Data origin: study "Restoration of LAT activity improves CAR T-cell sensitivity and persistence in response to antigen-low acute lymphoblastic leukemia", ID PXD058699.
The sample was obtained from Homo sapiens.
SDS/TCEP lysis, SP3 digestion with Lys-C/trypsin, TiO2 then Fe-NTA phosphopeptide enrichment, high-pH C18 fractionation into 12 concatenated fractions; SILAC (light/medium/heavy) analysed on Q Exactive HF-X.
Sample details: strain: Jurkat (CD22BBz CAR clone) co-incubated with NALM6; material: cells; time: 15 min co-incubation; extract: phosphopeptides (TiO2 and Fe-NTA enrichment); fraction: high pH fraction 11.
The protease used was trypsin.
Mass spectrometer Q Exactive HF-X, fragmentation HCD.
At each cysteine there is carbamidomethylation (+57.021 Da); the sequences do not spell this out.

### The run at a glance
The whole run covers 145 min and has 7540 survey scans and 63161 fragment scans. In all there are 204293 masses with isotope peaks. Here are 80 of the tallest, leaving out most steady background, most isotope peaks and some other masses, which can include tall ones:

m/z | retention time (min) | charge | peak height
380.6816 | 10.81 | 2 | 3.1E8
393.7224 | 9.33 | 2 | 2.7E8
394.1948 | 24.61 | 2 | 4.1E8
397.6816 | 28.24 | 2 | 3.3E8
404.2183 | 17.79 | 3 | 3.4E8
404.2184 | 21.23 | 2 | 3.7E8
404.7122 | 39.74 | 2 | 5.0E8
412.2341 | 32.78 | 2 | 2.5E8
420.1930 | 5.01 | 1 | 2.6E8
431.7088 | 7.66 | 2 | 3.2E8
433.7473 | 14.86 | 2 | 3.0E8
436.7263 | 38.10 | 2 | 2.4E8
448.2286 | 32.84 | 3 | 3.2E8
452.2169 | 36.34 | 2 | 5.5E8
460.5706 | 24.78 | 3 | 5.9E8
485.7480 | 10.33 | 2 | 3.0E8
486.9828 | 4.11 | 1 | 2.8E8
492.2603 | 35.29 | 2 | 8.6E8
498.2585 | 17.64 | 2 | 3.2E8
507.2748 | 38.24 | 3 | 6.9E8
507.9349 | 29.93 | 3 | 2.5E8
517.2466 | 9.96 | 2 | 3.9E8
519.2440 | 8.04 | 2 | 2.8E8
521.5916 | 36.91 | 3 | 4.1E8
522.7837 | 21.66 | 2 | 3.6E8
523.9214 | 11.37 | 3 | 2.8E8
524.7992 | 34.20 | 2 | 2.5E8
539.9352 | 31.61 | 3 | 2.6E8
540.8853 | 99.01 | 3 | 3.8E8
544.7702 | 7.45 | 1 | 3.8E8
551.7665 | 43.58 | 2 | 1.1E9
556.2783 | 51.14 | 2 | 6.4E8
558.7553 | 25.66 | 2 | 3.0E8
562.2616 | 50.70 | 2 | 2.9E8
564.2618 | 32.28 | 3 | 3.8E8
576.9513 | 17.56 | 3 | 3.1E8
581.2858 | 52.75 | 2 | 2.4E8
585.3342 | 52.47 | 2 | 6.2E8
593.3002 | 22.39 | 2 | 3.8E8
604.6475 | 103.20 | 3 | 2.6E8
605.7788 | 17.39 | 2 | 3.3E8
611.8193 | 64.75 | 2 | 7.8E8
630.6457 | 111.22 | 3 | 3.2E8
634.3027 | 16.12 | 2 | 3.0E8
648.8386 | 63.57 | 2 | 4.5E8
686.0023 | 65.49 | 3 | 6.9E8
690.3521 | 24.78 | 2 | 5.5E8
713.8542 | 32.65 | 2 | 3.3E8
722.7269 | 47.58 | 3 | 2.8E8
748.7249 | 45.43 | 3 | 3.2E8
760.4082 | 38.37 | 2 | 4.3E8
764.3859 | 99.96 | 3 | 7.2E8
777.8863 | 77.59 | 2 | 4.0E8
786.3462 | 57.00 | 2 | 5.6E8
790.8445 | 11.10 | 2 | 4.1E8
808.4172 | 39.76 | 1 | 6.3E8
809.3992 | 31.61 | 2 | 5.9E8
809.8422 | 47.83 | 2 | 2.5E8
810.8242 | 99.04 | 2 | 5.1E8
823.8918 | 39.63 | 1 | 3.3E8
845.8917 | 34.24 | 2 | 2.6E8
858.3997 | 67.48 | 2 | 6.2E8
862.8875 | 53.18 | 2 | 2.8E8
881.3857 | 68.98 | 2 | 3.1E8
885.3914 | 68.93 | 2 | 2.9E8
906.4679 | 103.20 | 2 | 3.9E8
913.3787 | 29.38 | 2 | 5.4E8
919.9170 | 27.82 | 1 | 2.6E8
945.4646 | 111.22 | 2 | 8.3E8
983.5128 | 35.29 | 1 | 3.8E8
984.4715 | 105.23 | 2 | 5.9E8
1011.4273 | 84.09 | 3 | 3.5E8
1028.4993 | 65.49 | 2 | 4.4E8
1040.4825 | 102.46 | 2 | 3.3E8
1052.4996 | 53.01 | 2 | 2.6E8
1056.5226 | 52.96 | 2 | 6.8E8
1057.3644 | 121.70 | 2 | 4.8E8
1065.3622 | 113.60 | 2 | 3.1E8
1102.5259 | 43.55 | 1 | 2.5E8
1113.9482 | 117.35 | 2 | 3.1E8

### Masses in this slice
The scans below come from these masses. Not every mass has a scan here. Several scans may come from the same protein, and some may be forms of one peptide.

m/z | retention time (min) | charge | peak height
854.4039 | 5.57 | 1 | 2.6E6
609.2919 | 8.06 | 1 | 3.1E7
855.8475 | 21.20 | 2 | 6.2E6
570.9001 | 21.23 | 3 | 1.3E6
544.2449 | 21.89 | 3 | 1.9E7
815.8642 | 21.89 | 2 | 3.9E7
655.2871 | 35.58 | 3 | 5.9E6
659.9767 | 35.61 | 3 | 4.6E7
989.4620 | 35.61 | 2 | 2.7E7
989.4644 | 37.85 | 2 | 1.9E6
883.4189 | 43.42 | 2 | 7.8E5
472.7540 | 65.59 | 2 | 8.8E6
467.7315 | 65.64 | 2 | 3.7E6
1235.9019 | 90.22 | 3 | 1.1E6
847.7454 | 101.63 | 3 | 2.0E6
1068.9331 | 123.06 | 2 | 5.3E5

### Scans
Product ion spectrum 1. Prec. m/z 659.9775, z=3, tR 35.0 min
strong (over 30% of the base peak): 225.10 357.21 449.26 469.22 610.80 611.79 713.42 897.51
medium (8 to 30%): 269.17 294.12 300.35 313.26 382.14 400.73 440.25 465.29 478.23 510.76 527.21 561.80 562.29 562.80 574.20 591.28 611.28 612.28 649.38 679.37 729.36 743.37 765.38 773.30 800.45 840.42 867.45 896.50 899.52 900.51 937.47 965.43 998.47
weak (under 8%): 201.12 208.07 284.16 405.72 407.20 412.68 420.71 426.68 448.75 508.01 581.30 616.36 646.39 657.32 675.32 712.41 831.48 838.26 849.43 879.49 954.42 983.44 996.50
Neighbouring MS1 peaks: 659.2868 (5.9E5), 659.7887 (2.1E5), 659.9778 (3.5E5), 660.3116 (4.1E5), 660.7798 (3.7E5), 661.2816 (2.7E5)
Best match: TSSK(+4)ES(ph)S(ph)PIPSPTSDR(+6)K(+4), probability 20%; else TS(ph)SK(+4)ESS(ph)PIPSPTSDR(+6)K(+4), probability 15%; else T(ph)SSK(+4)ESS(ph)PIPSPTSDR(+6)K(+4), probability 15%; else TSS(ph)K(+4)ESS(ph)PIPSPTSDR(+6)K(+4), probability 15%
The site of the modification is ambiguous.
Identified fragments for the first candidate:
897.51	y8
449.26	y8^2+
713.42	y6
357.21	y6^2+
800.45	y7
773.30	b7-98
400.73	y7^2+
313.26	y2
440.25	y8-18^2+
879.49	y8-18
616.36	y5
983.44	b9-98

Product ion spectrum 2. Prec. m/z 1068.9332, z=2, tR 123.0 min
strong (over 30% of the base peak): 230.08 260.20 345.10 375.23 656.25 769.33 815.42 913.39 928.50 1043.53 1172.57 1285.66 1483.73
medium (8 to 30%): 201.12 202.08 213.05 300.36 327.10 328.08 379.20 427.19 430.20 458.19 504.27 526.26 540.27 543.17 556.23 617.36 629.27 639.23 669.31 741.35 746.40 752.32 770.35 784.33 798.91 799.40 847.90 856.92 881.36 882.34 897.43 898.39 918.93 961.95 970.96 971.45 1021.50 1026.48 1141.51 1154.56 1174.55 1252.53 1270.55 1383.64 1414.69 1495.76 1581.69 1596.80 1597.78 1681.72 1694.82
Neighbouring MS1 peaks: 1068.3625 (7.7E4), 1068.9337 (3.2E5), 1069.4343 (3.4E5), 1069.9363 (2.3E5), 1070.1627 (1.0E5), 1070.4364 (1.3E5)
Best match: NDDIS(ph)ELEDLS(ph)ELEDLK, probability 99%
Identified fragments:
345.10	b3
1043.53	y9-98
230.08	b2
1172.57	y10-98
1285.66	y11-98
260.20	y2
928.50	y8-98
656.25	b6-98
375.23	y3
769.33	b7-98
815.42	y7-98
913.39	y7
504.27	y4
1581.69	y13-98
617.36	y5
746.40	y6
898.39	b8-98
1383.64	y11
1026.48	y8
1141.51	y9
1252.53	y10-18
1414.69	y12-98
202.08	a2
1270.55	y10
327.10	b3-18
328.08	b3-17
458.19	b4
213.05	b2-17
847.90	y14-98^2+
430.20	a4

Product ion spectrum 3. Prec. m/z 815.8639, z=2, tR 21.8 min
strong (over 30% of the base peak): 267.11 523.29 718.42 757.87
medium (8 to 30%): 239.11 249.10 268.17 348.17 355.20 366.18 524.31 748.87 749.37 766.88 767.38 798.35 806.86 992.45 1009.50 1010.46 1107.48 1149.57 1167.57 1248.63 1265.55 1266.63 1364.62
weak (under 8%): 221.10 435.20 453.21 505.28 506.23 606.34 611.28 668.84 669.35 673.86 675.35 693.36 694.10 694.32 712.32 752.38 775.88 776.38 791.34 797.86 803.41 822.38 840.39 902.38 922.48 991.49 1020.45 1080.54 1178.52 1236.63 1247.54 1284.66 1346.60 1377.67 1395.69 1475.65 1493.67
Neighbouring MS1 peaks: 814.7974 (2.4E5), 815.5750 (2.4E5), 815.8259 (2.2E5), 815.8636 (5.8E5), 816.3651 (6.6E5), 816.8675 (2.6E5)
Best match: HEVSASTQST(ph)PASSR(+6), probability 90%; else HEVSASTQS(ph)TPASSR(+6), probability 5%
The site of the modification is ambiguous.
Identified fragments for the first candidate:
523.29	y5
267.11	b2
1266.63	y13-98
348.17	b3-18
366.18	b3
1364.62	y13
239.11	a2
1010.46	b10-98
1265.55	y12
249.10	b2-18
767.38	parent-98^2+ isotope
1167.57	y12-98
766.88	parent-98^2+
1107.48	y10
355.20	y3
806.86	parent-18^2+
1009.50	y10-98
268.17	y2
1395.69	y14-98
453.21	b4
840.39	b8
506.23	b5-18
435.20	b4-18
1178.52	y11
791.34	y7
606.34	y6-98
611.28	b6
1346.60	y13-18
1020.45	y9
1080.54	y11-98
694.32	b7-18
1247.54	y12-18
505.28	y5-18
693.36	y7-98
1493.67	y14
822.38	b8-18
712.32	b7
902.38	y8-17
1475.65	y14-18

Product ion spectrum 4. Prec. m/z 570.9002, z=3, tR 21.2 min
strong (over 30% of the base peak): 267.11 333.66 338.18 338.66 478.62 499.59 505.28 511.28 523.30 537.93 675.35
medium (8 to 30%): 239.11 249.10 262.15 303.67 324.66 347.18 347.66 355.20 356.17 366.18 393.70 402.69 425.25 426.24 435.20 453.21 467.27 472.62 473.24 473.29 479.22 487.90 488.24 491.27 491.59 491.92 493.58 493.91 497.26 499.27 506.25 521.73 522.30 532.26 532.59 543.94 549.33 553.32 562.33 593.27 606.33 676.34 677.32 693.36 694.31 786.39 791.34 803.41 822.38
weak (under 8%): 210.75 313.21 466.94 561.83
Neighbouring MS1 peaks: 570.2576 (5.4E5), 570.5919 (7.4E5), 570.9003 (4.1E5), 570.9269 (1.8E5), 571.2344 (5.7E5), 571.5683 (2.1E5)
Compared with scan 3, the neutral mass is about 79.97 Da heavier. The peaks in common include that scan's b2, b3, b4, y3, y5 and y7.
Best match: HEVSAS(ph)TQST(ph)PASSR(+6), probability 70%; else HEVSAST(ph)QST(ph)PASSR(+6), probability 20%
The site of the modification is ambiguous.
Identified fragments for the first candidate:
523.30	y5
267.11	b2
338.18	a3
262.15	y5^2+
426.24	y4
606.33	y6-98
355.20	y3
694.31	b7-98
366.18	b3
693.36	y7-98
347.66	b7-98^2+
303.67	y6-98^2+
822.38	b8-98
593.27	b6-98
453.21	b4
791.34	y7
239.11	a2
435.20	b4-18
249.10	b2-18

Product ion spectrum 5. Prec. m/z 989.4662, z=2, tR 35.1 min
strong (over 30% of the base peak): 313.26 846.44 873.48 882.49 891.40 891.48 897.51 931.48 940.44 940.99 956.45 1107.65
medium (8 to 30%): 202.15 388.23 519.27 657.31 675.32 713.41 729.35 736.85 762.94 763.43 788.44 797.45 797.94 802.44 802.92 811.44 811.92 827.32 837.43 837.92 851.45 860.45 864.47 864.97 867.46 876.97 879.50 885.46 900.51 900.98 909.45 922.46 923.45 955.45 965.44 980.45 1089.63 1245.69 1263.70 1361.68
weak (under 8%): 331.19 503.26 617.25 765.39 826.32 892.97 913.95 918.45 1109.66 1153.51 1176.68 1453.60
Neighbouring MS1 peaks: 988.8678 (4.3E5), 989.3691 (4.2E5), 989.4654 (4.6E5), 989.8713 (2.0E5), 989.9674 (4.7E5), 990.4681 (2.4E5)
Best match: TSS(ph)K(+4)ESS(ph)PIPSPTSDR(+6)K(+4), probability 55%; else TSS(ph)K(+4)ES(ph)SPIPSPTSDR(+6)K(+4), probability 10%; else T(ph)SSK(+4)ESS(ph)PIPSPTSDR(+6)K(+4), probability 10%
The site of the modification is ambiguous.
Identified fragments for the first candidate:
897.51	y8
1107.65	y10
313.26	y2
846.44	y15-98^2+
879.50	y8-18
811.92	y14^2+
713.41	y6
1263.70	y12-98
762.94	y14-98^2+
980.45	parent-18^2+
1089.63	y10-18
736.85	y13-18^2+
1361.68	y12
519.27	b5-98
802.92	y14-18^2+
617.25	b5
1176.68	y11-98

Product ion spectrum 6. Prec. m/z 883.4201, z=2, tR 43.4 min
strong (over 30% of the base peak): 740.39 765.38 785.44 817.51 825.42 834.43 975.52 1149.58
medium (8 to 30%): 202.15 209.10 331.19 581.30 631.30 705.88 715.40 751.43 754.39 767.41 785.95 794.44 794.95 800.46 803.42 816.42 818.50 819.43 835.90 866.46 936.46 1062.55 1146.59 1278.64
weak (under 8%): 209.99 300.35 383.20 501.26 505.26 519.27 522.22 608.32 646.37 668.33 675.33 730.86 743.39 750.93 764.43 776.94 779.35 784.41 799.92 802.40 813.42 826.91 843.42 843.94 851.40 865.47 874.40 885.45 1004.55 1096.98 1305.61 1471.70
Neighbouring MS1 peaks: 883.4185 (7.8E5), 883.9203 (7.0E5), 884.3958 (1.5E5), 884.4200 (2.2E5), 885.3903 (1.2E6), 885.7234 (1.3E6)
Best match: TSS(ph)K(+4)ESSPIPSPTSDR(+6), probability 75%; else T(ph)SSK(+4)ESSPIPSPTSDR(+6), probability 20%
The site of the modification is ambiguous.
Identified fragments for the first candidate:
834.43	parent-98^2+
765.38	y7
975.52	y9
740.39	y14-98^2+
1149.58	y11
1062.55	y10
1278.64	y12
581.30	y5
705.88	y13^2+
631.30	y12-17^2+
668.33	y6
383.20	y3
519.27	b5-98

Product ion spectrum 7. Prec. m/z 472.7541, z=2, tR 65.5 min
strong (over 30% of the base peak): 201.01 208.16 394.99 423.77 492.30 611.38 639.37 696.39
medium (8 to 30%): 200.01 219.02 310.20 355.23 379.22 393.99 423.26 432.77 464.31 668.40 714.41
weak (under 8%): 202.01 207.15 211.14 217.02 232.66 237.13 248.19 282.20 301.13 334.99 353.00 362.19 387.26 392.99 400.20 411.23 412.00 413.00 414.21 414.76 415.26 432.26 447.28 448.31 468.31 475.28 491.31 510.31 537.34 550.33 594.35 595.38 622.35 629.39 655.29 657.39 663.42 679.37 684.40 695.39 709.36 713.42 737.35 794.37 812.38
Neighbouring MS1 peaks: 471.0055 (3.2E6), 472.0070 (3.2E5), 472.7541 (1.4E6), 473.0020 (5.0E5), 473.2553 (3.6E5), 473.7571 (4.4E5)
Best match: R(+6)FS(ph)LFGK(+4), probability 95%
Identified fragments:
423.77	parent-98^2+
492.30	b4-98
208.16	y2
696.39	b6-98
639.37	b5-98
379.22	b3-98
310.20	b2
355.23	y3
709.36	a5
537.34	y5-98
468.31	y4
684.40	y6-98
737.35	b5
794.37	b6
282.20	a2

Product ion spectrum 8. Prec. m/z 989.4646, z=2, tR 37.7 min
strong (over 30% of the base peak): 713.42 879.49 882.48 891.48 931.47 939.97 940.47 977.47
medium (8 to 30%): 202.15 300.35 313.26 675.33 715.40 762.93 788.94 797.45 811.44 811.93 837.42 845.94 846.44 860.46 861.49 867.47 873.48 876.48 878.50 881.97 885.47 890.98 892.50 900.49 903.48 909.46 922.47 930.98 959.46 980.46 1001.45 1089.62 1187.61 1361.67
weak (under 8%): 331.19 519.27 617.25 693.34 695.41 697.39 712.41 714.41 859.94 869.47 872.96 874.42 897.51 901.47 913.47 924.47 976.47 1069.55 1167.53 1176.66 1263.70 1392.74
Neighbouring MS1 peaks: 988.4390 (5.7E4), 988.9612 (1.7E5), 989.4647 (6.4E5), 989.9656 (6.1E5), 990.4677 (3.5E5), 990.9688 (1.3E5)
Best match: TSS(ph)K(+4)ESSPIPS(ph)PTSDR(+6)K(+4), probability 75%; else T(ph)SSK(+4)ESSPIPS(ph)PTSDR(+6)K(+4), probability 15%; else TS(ph)SK(+4)ESSPIPS(ph)PTSDR(+6)K(+4), probability 5%
The site of the modification is ambiguous.
Identified fragments for the first candidate:
940.47	parent-98^2+
879.49	y8-98
977.47	y8
713.42	y6
313.26	y2
1089.62	y10-98
846.44	y15-98^2+
1187.61	y10
903.48	b9-98
959.46	y8-18
762.93	y14-98^2+
1001.45	b9
1361.67	y12
980.46	parent-18^2+
693.34	b7-98
695.41	y6-18
1263.70	y12-98
1176.66	y11-98
617.25	b5
1392.74	y13-98
519.27	b5-98
1167.53	b11-98

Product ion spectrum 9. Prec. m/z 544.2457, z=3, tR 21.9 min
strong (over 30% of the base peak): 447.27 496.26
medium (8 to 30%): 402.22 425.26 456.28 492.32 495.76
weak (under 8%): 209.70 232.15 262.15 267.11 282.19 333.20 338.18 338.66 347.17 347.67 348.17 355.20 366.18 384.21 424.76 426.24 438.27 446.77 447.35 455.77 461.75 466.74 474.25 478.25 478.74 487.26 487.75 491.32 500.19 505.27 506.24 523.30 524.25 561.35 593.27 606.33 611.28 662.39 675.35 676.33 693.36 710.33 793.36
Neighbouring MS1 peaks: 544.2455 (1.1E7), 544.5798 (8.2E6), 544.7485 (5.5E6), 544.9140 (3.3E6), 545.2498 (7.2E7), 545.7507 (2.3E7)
The same neutral mass as scan 3, in a different charge state and at about the same time. Recurring here: scan 3's b2, b3, b6, y3 and y5.
Best match: HEVSASTQST(ph)PASSR(+6), probability 55%; else HEVSASTQS(ph)TPASSR(+6), probability 30%; else HEVSAST(ph)QSTPASSR(+6), probability 5%
The site of the modification is ambiguous.
Identified fragments for the first candidate:
523.30	y5
262.15	y5^2+
267.11	b2
593.27	b6-18
606.33	y6-98
611.28	b6
426.24	y4
524.25	b5
693.36	y7-98
355.20	y3
366.18	b3
348.17	b3-18
347.67	b7-18^2+
338.18	a3
506.24	b5-18

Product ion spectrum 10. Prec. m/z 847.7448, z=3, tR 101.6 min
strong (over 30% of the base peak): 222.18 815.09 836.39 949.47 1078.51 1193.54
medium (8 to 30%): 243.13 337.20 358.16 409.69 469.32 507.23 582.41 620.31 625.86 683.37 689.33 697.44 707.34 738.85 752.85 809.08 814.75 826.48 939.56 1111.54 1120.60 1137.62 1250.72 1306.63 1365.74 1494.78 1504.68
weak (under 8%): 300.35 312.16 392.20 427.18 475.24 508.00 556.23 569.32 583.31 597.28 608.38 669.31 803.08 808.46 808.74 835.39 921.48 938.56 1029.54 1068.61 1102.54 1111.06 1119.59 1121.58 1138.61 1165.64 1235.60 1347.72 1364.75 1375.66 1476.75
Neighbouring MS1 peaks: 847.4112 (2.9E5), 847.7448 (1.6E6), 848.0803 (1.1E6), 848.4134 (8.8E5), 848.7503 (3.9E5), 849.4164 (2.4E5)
Best match: R(+6)NDDISELEDLS(ph)ELEDLK(+4)DAK(+4), probability 99%
Identified fragments:
836.39	b7
815.09	parent-98^3+
1193.54	b10
949.47	b8
1078.51	b9
222.18	y2
620.31	b5
826.48	y7
1111.54	b19-98^2+
507.23	b4
1365.74	y12-98
707.34	b6
939.56	y8
337.20	y3
697.44	y6
625.86	y11-98^2+
752.85	b13-98^2+
1250.72	y11-98
582.41	y5
1137.62	y10-98
1494.78	y13-98
1306.63	b11
358.16	internal LED
409.69	b7-18^2+
683.37	y12-98^2+
469.32	y4
689.33	b6-18
1504.68	b13-98
243.13	internal EL
1375.66	b12-98
569.32	y10-98^2+
1235.60	y10
1068.61	y9
392.20	b3
921.48	a8
475.24	b8^2+
597.28	b10^2+

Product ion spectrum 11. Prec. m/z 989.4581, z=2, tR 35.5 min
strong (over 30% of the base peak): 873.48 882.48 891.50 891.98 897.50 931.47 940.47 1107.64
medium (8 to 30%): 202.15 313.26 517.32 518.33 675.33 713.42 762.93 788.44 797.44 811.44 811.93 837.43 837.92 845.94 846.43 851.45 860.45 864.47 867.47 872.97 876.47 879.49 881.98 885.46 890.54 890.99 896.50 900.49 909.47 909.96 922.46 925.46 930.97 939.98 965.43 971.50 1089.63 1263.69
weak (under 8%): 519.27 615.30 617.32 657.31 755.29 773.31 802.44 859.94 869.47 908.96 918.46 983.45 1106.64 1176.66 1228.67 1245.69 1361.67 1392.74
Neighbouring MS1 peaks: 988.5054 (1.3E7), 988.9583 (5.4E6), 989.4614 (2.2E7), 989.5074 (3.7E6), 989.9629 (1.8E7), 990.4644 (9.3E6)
Best match: TSS(ph)K(+4)ESS(ph)PIPSPTSDR(+6)K(+4), probability 75%; else T(ph)SSK(+4)ESS(ph)PIPSPTSDR(+6)K(+4), probability 10%; else TSS(ph)K(+4)ES(ph)SPIPSPTSDR(+6)K(+4), probability 5%
The site of the modification is ambiguous.
Identified fragments for the first candidate:
940.47	parent-98^2+
897.50	y8
1107.64	y10
846.43	y15-98^2+
313.26	y2
879.49	y8-18
811.93	y14^2+
713.42	y6
762.93	y14-98^2+
1089.63	y10-18
1263.69	y12-98
1176.66	y11-98
983.45	b9-98
1392.74	y13-98
519.27	b5-98
1361.67	y12
773.31	b7-98

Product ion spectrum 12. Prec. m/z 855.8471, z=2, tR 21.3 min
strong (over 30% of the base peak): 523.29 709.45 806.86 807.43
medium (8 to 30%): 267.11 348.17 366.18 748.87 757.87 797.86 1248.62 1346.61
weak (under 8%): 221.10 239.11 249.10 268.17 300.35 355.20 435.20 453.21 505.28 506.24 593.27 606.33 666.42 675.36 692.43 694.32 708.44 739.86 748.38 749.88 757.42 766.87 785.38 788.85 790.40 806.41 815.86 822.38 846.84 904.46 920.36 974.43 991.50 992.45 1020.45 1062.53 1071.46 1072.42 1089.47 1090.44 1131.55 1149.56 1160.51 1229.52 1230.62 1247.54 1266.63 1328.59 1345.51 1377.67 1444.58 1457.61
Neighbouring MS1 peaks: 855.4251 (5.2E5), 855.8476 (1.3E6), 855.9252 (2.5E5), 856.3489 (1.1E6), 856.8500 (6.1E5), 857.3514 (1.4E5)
Relative to scan 3, the neutral mass is about 79.97 Da heavier. Recurring here: scan 3's b2, b3, b4, y2, y3, y5 and y9. Shifted by that mass: scan 3's b8 to 920.36, y12 to 1345.51, y13 to 1444.58.
Best match: HEVSAS(ph)TQST(ph)PASSR(+6), probability 85%; else HEVSAS(ph)TQS(ph)TPASSR(+6), probability 5%
The site of the modification is ambiguous.
Identified fragments for the first candidate:
523.29	y5
806.86	parent-98^2+
267.11	b2
348.17	b3-18
1346.61	y13-98
366.18	b3
1247.54	y12-98
239.11	a2
249.10	b2-18
355.20	y3
453.21	b4
1160.51	y11-98
606.33	y6-98
268.17	y2
822.38	b8-98
1089.47	y10-98
593.27	b6-98
1444.58	y13
1345.51	y12
435.20	b4-18
1020.45	y9
846.84	parent-18^2+
694.32	b7-98
505.28	y5-18
920.36	b8
506.24	b5-18

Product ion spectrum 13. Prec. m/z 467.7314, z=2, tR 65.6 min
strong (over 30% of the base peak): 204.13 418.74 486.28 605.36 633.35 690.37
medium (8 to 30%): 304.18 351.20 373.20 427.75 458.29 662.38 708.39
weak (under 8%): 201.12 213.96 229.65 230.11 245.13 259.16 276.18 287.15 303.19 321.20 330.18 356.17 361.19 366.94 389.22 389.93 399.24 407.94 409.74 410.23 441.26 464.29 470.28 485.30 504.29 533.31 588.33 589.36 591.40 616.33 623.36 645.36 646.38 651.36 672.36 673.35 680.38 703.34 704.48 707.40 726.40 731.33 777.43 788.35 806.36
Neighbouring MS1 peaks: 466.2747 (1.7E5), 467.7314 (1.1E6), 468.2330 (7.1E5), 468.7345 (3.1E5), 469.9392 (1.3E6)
Best match: RFS(ph)LFGK, probability 95%; else RFS(ph)IFGK, probability 5%
The sequence fits with Ile and with Leu.
Identified fragments for the first candidate:
418.74	parent-98^2+
204.13	y2
486.28	b4-98
690.37	b6-98
633.35	b5-98
373.20	b3-98
304.18	b2
351.20	y3
703.34	a5
533.31	y5-98
680.38	y6-98
731.33	b5
464.29	y4
276.18	a2
788.35	b6
287.15	b2-17

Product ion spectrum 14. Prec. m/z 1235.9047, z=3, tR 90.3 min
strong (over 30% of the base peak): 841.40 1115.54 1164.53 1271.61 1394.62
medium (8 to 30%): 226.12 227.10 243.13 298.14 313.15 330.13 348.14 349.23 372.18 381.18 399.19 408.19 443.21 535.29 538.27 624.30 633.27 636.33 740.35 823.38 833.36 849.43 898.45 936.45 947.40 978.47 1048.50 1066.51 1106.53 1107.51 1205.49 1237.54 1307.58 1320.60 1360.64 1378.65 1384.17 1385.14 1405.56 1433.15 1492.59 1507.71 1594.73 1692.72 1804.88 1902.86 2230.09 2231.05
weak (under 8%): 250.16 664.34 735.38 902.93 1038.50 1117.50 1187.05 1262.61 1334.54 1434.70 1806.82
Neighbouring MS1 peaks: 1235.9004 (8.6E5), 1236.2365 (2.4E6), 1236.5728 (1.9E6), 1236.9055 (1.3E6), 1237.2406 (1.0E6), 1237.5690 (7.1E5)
Best match: IEEAPEATPQPSQPGPSSPISLSAEEENAEGEVS(ph)R(+6), probability 99%
Identified fragments:
1115.54	y22-98^2+
1164.53	y22^2+
1394.62	y13-98
841.40	b8
1271.61	y25-98^2+
1378.65	b13
1804.88	y17-98
1384.17	y27-98^2+
1492.59	y13
1107.51	y10-98
1307.58	y12-98
1594.73	y15-98
535.29	y5-98
1066.51	b10
823.38	b8-18
633.27	y5
298.14	internal EAP
1360.64	b13-18
538.27	internal PQPSQ
1320.60	y25^2+
740.35	b7
849.43	y8-98
349.23	y3-98
1692.72	y15
1048.50	b10-18
399.19	internal PEAT
978.47	y9-98
443.21	b4
947.40	y8
226.12	internal PQ
313.15	internal QPS
1405.56	y12
1433.15	y27^2+
2230.09	y22-98
1507.71	y14-98
624.30	internal PEATPQ
1902.86	y17
330.13	y2-18
372.18	b3
348.14	y2
243.13	b2
227.10	internal PE
1205.49	y10
833.36	y7
664.34	y6-98
1038.50	y20-98^2+
250.16	y2-98
735.38	y7-98
902.93	y17-98^2+

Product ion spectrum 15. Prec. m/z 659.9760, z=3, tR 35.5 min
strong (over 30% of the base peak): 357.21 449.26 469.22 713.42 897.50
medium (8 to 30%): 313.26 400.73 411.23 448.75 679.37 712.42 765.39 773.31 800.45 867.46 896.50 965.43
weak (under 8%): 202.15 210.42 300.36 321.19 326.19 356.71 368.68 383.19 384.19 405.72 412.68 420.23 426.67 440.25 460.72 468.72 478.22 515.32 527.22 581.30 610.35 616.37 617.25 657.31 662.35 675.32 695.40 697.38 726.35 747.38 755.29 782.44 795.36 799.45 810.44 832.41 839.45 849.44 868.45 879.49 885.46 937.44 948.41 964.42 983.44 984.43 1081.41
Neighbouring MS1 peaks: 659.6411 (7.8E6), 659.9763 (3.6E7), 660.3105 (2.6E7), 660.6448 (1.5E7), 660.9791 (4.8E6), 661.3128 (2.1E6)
Best match: TS(ph)SK(+4)ESS(ph)PIPSPTSDR(+6)K(+4), probability 30%; else T(ph)SSK(+4)ESS(ph)PIPSPTSDR(+6)K(+4), probability 25%; else TSS(ph)K(+4)ESS(ph)PIPSPTSDR(+6)K(+4), probability 20%; else TS(ph)SK(+4)ES(ph)SPIPSPTSDR(+6)K(+4), probability 5%
The site of the modification is ambiguous.
Identified fragments for the first candidate:
897.50	y8
449.26	y8^2+
713.42	y6
357.21	y6^2+
800.45	y7
400.73	y7^2+
773.31	b7-98
313.26	y2
440.25	y8-18^2+
879.49	y8-18
616.37	y5
983.44	b9-98
515.32	y4
617.25	b5
383.19	internal PSPT
1081.41	b9
695.40	y6-18
782.44	y7-18

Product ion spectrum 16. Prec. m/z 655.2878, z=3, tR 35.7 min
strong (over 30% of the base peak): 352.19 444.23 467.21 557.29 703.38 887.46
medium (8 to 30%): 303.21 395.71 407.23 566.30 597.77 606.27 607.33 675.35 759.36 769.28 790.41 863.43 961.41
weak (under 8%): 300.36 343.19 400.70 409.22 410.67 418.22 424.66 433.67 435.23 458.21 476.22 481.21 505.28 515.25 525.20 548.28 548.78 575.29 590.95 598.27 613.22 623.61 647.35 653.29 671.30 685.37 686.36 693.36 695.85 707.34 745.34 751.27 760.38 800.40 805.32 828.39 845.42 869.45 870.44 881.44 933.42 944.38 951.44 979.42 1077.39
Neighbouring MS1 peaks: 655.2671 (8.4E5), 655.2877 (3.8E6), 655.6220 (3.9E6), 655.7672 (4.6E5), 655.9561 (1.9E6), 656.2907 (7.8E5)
Best match: TS(ph)SKESS(ph)PIPSPTSDRK, probability 25%; else T(ph)SSKESS(ph)PIPSPTSDRK, probability 25%; else TSS(ph)KESS(ph)PIPSPTSDRK, probability 15%; else T(ph)SSKES(ph)SPIPSPTSDRK, probability 10%
The site of the modification is ambiguous.
Identified fragments for the first candidate:
887.46	y8
703.38	y6
444.23	y8^2+
352.19	y6^2+
790.41	y7
303.21	y2
395.71	y7^2+
769.28	b7-98
435.23	y8-18^2+
869.45	y8-18
343.19	y6-18^2+
979.42	b9-98
685.37	y6-18
613.22	b5
505.28	y4
515.25	b5-98
1077.39	b9
433.67	b8-98^2+

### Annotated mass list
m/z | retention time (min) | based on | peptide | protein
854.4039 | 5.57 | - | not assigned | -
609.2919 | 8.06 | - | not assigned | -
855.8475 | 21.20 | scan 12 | HEVSAS(ph)TQST(ph)PASSR(+6) (site uncertain) | SPTBN1
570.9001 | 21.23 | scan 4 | HEVSAS(ph)TQST(ph)PASSR(+6) (site uncertain) | SPTBN1
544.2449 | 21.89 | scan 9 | HEVSASTQST(ph)PASSR(+6) (site uncertain) | SPTBN1
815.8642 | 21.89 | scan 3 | HEVSASTQST(ph)PASSR(+6) (site uncertain) | SPTBN1
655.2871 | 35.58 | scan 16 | TS(ph)SKESS(ph)PIPSPTSDRK (only a guess) | SPTBN1, if the peptide is right
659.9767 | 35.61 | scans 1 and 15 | TS(ph)SK(+4)ESS(ph)PIPSPTSDR(+6)K(+4) (only a guess) | SPTBN1, if the peptide is right
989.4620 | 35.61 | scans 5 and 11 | TSS(ph)K(+4)ESS(ph)PIPSPTSDR(+6)K(+4) (site uncertain) | SPTBN1
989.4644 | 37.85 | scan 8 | TSS(ph)K(+4)ESSPIPS(ph)PTSDR(+6)K(+4) (site uncertain) | SPTBN1
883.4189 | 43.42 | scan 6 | TSS(ph)K(+4)ESSPIPSPTSDR(+6) (site uncertain) | SPTBN1
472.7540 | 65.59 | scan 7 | R(+6)FS(ph)LFGK(+4) | SPTBN1 (or a close relative)
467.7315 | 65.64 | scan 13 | RFS(ph)LFGK | SPTBN1 (or a close relative)
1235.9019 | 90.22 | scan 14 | IEEAPEATPQPSQPGPSSPISLSAEEENAEGEVS(ph)R(+6) | SMARCAD1
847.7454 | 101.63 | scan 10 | R(+6)NDDISELEDLS(ph)ELEDLK(+4)DAK(+4) | SMARCAD1
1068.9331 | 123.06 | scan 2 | NDDIS(ph)ELEDLS(ph)ELEDLK | SMARCAD1

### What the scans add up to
- Scans 2, 10 and 14: 3 peptides of SWI/SNF-related matrix-associated actin-dependent regulator of chromatin subfamily A containing DEAD/H box 1 (SMARCAD1, Q9H4L7). These scans cover residues 17-51 and 141-161 of its 1026 residues.
- Scans 3, 4, 6, 7, 8, 9, 11, 12 and 13: 4 peptides of Spectrin beta chain, non-erythrocytic 1 (SPTBN1, Q01082). These scans cover residues 2159-2175, 2311-2325 and 2356-2362 of its 2364 residues. 1 of the peptides could also come from a close relative. Scans 1, 5, 15 and 16 may belong here too.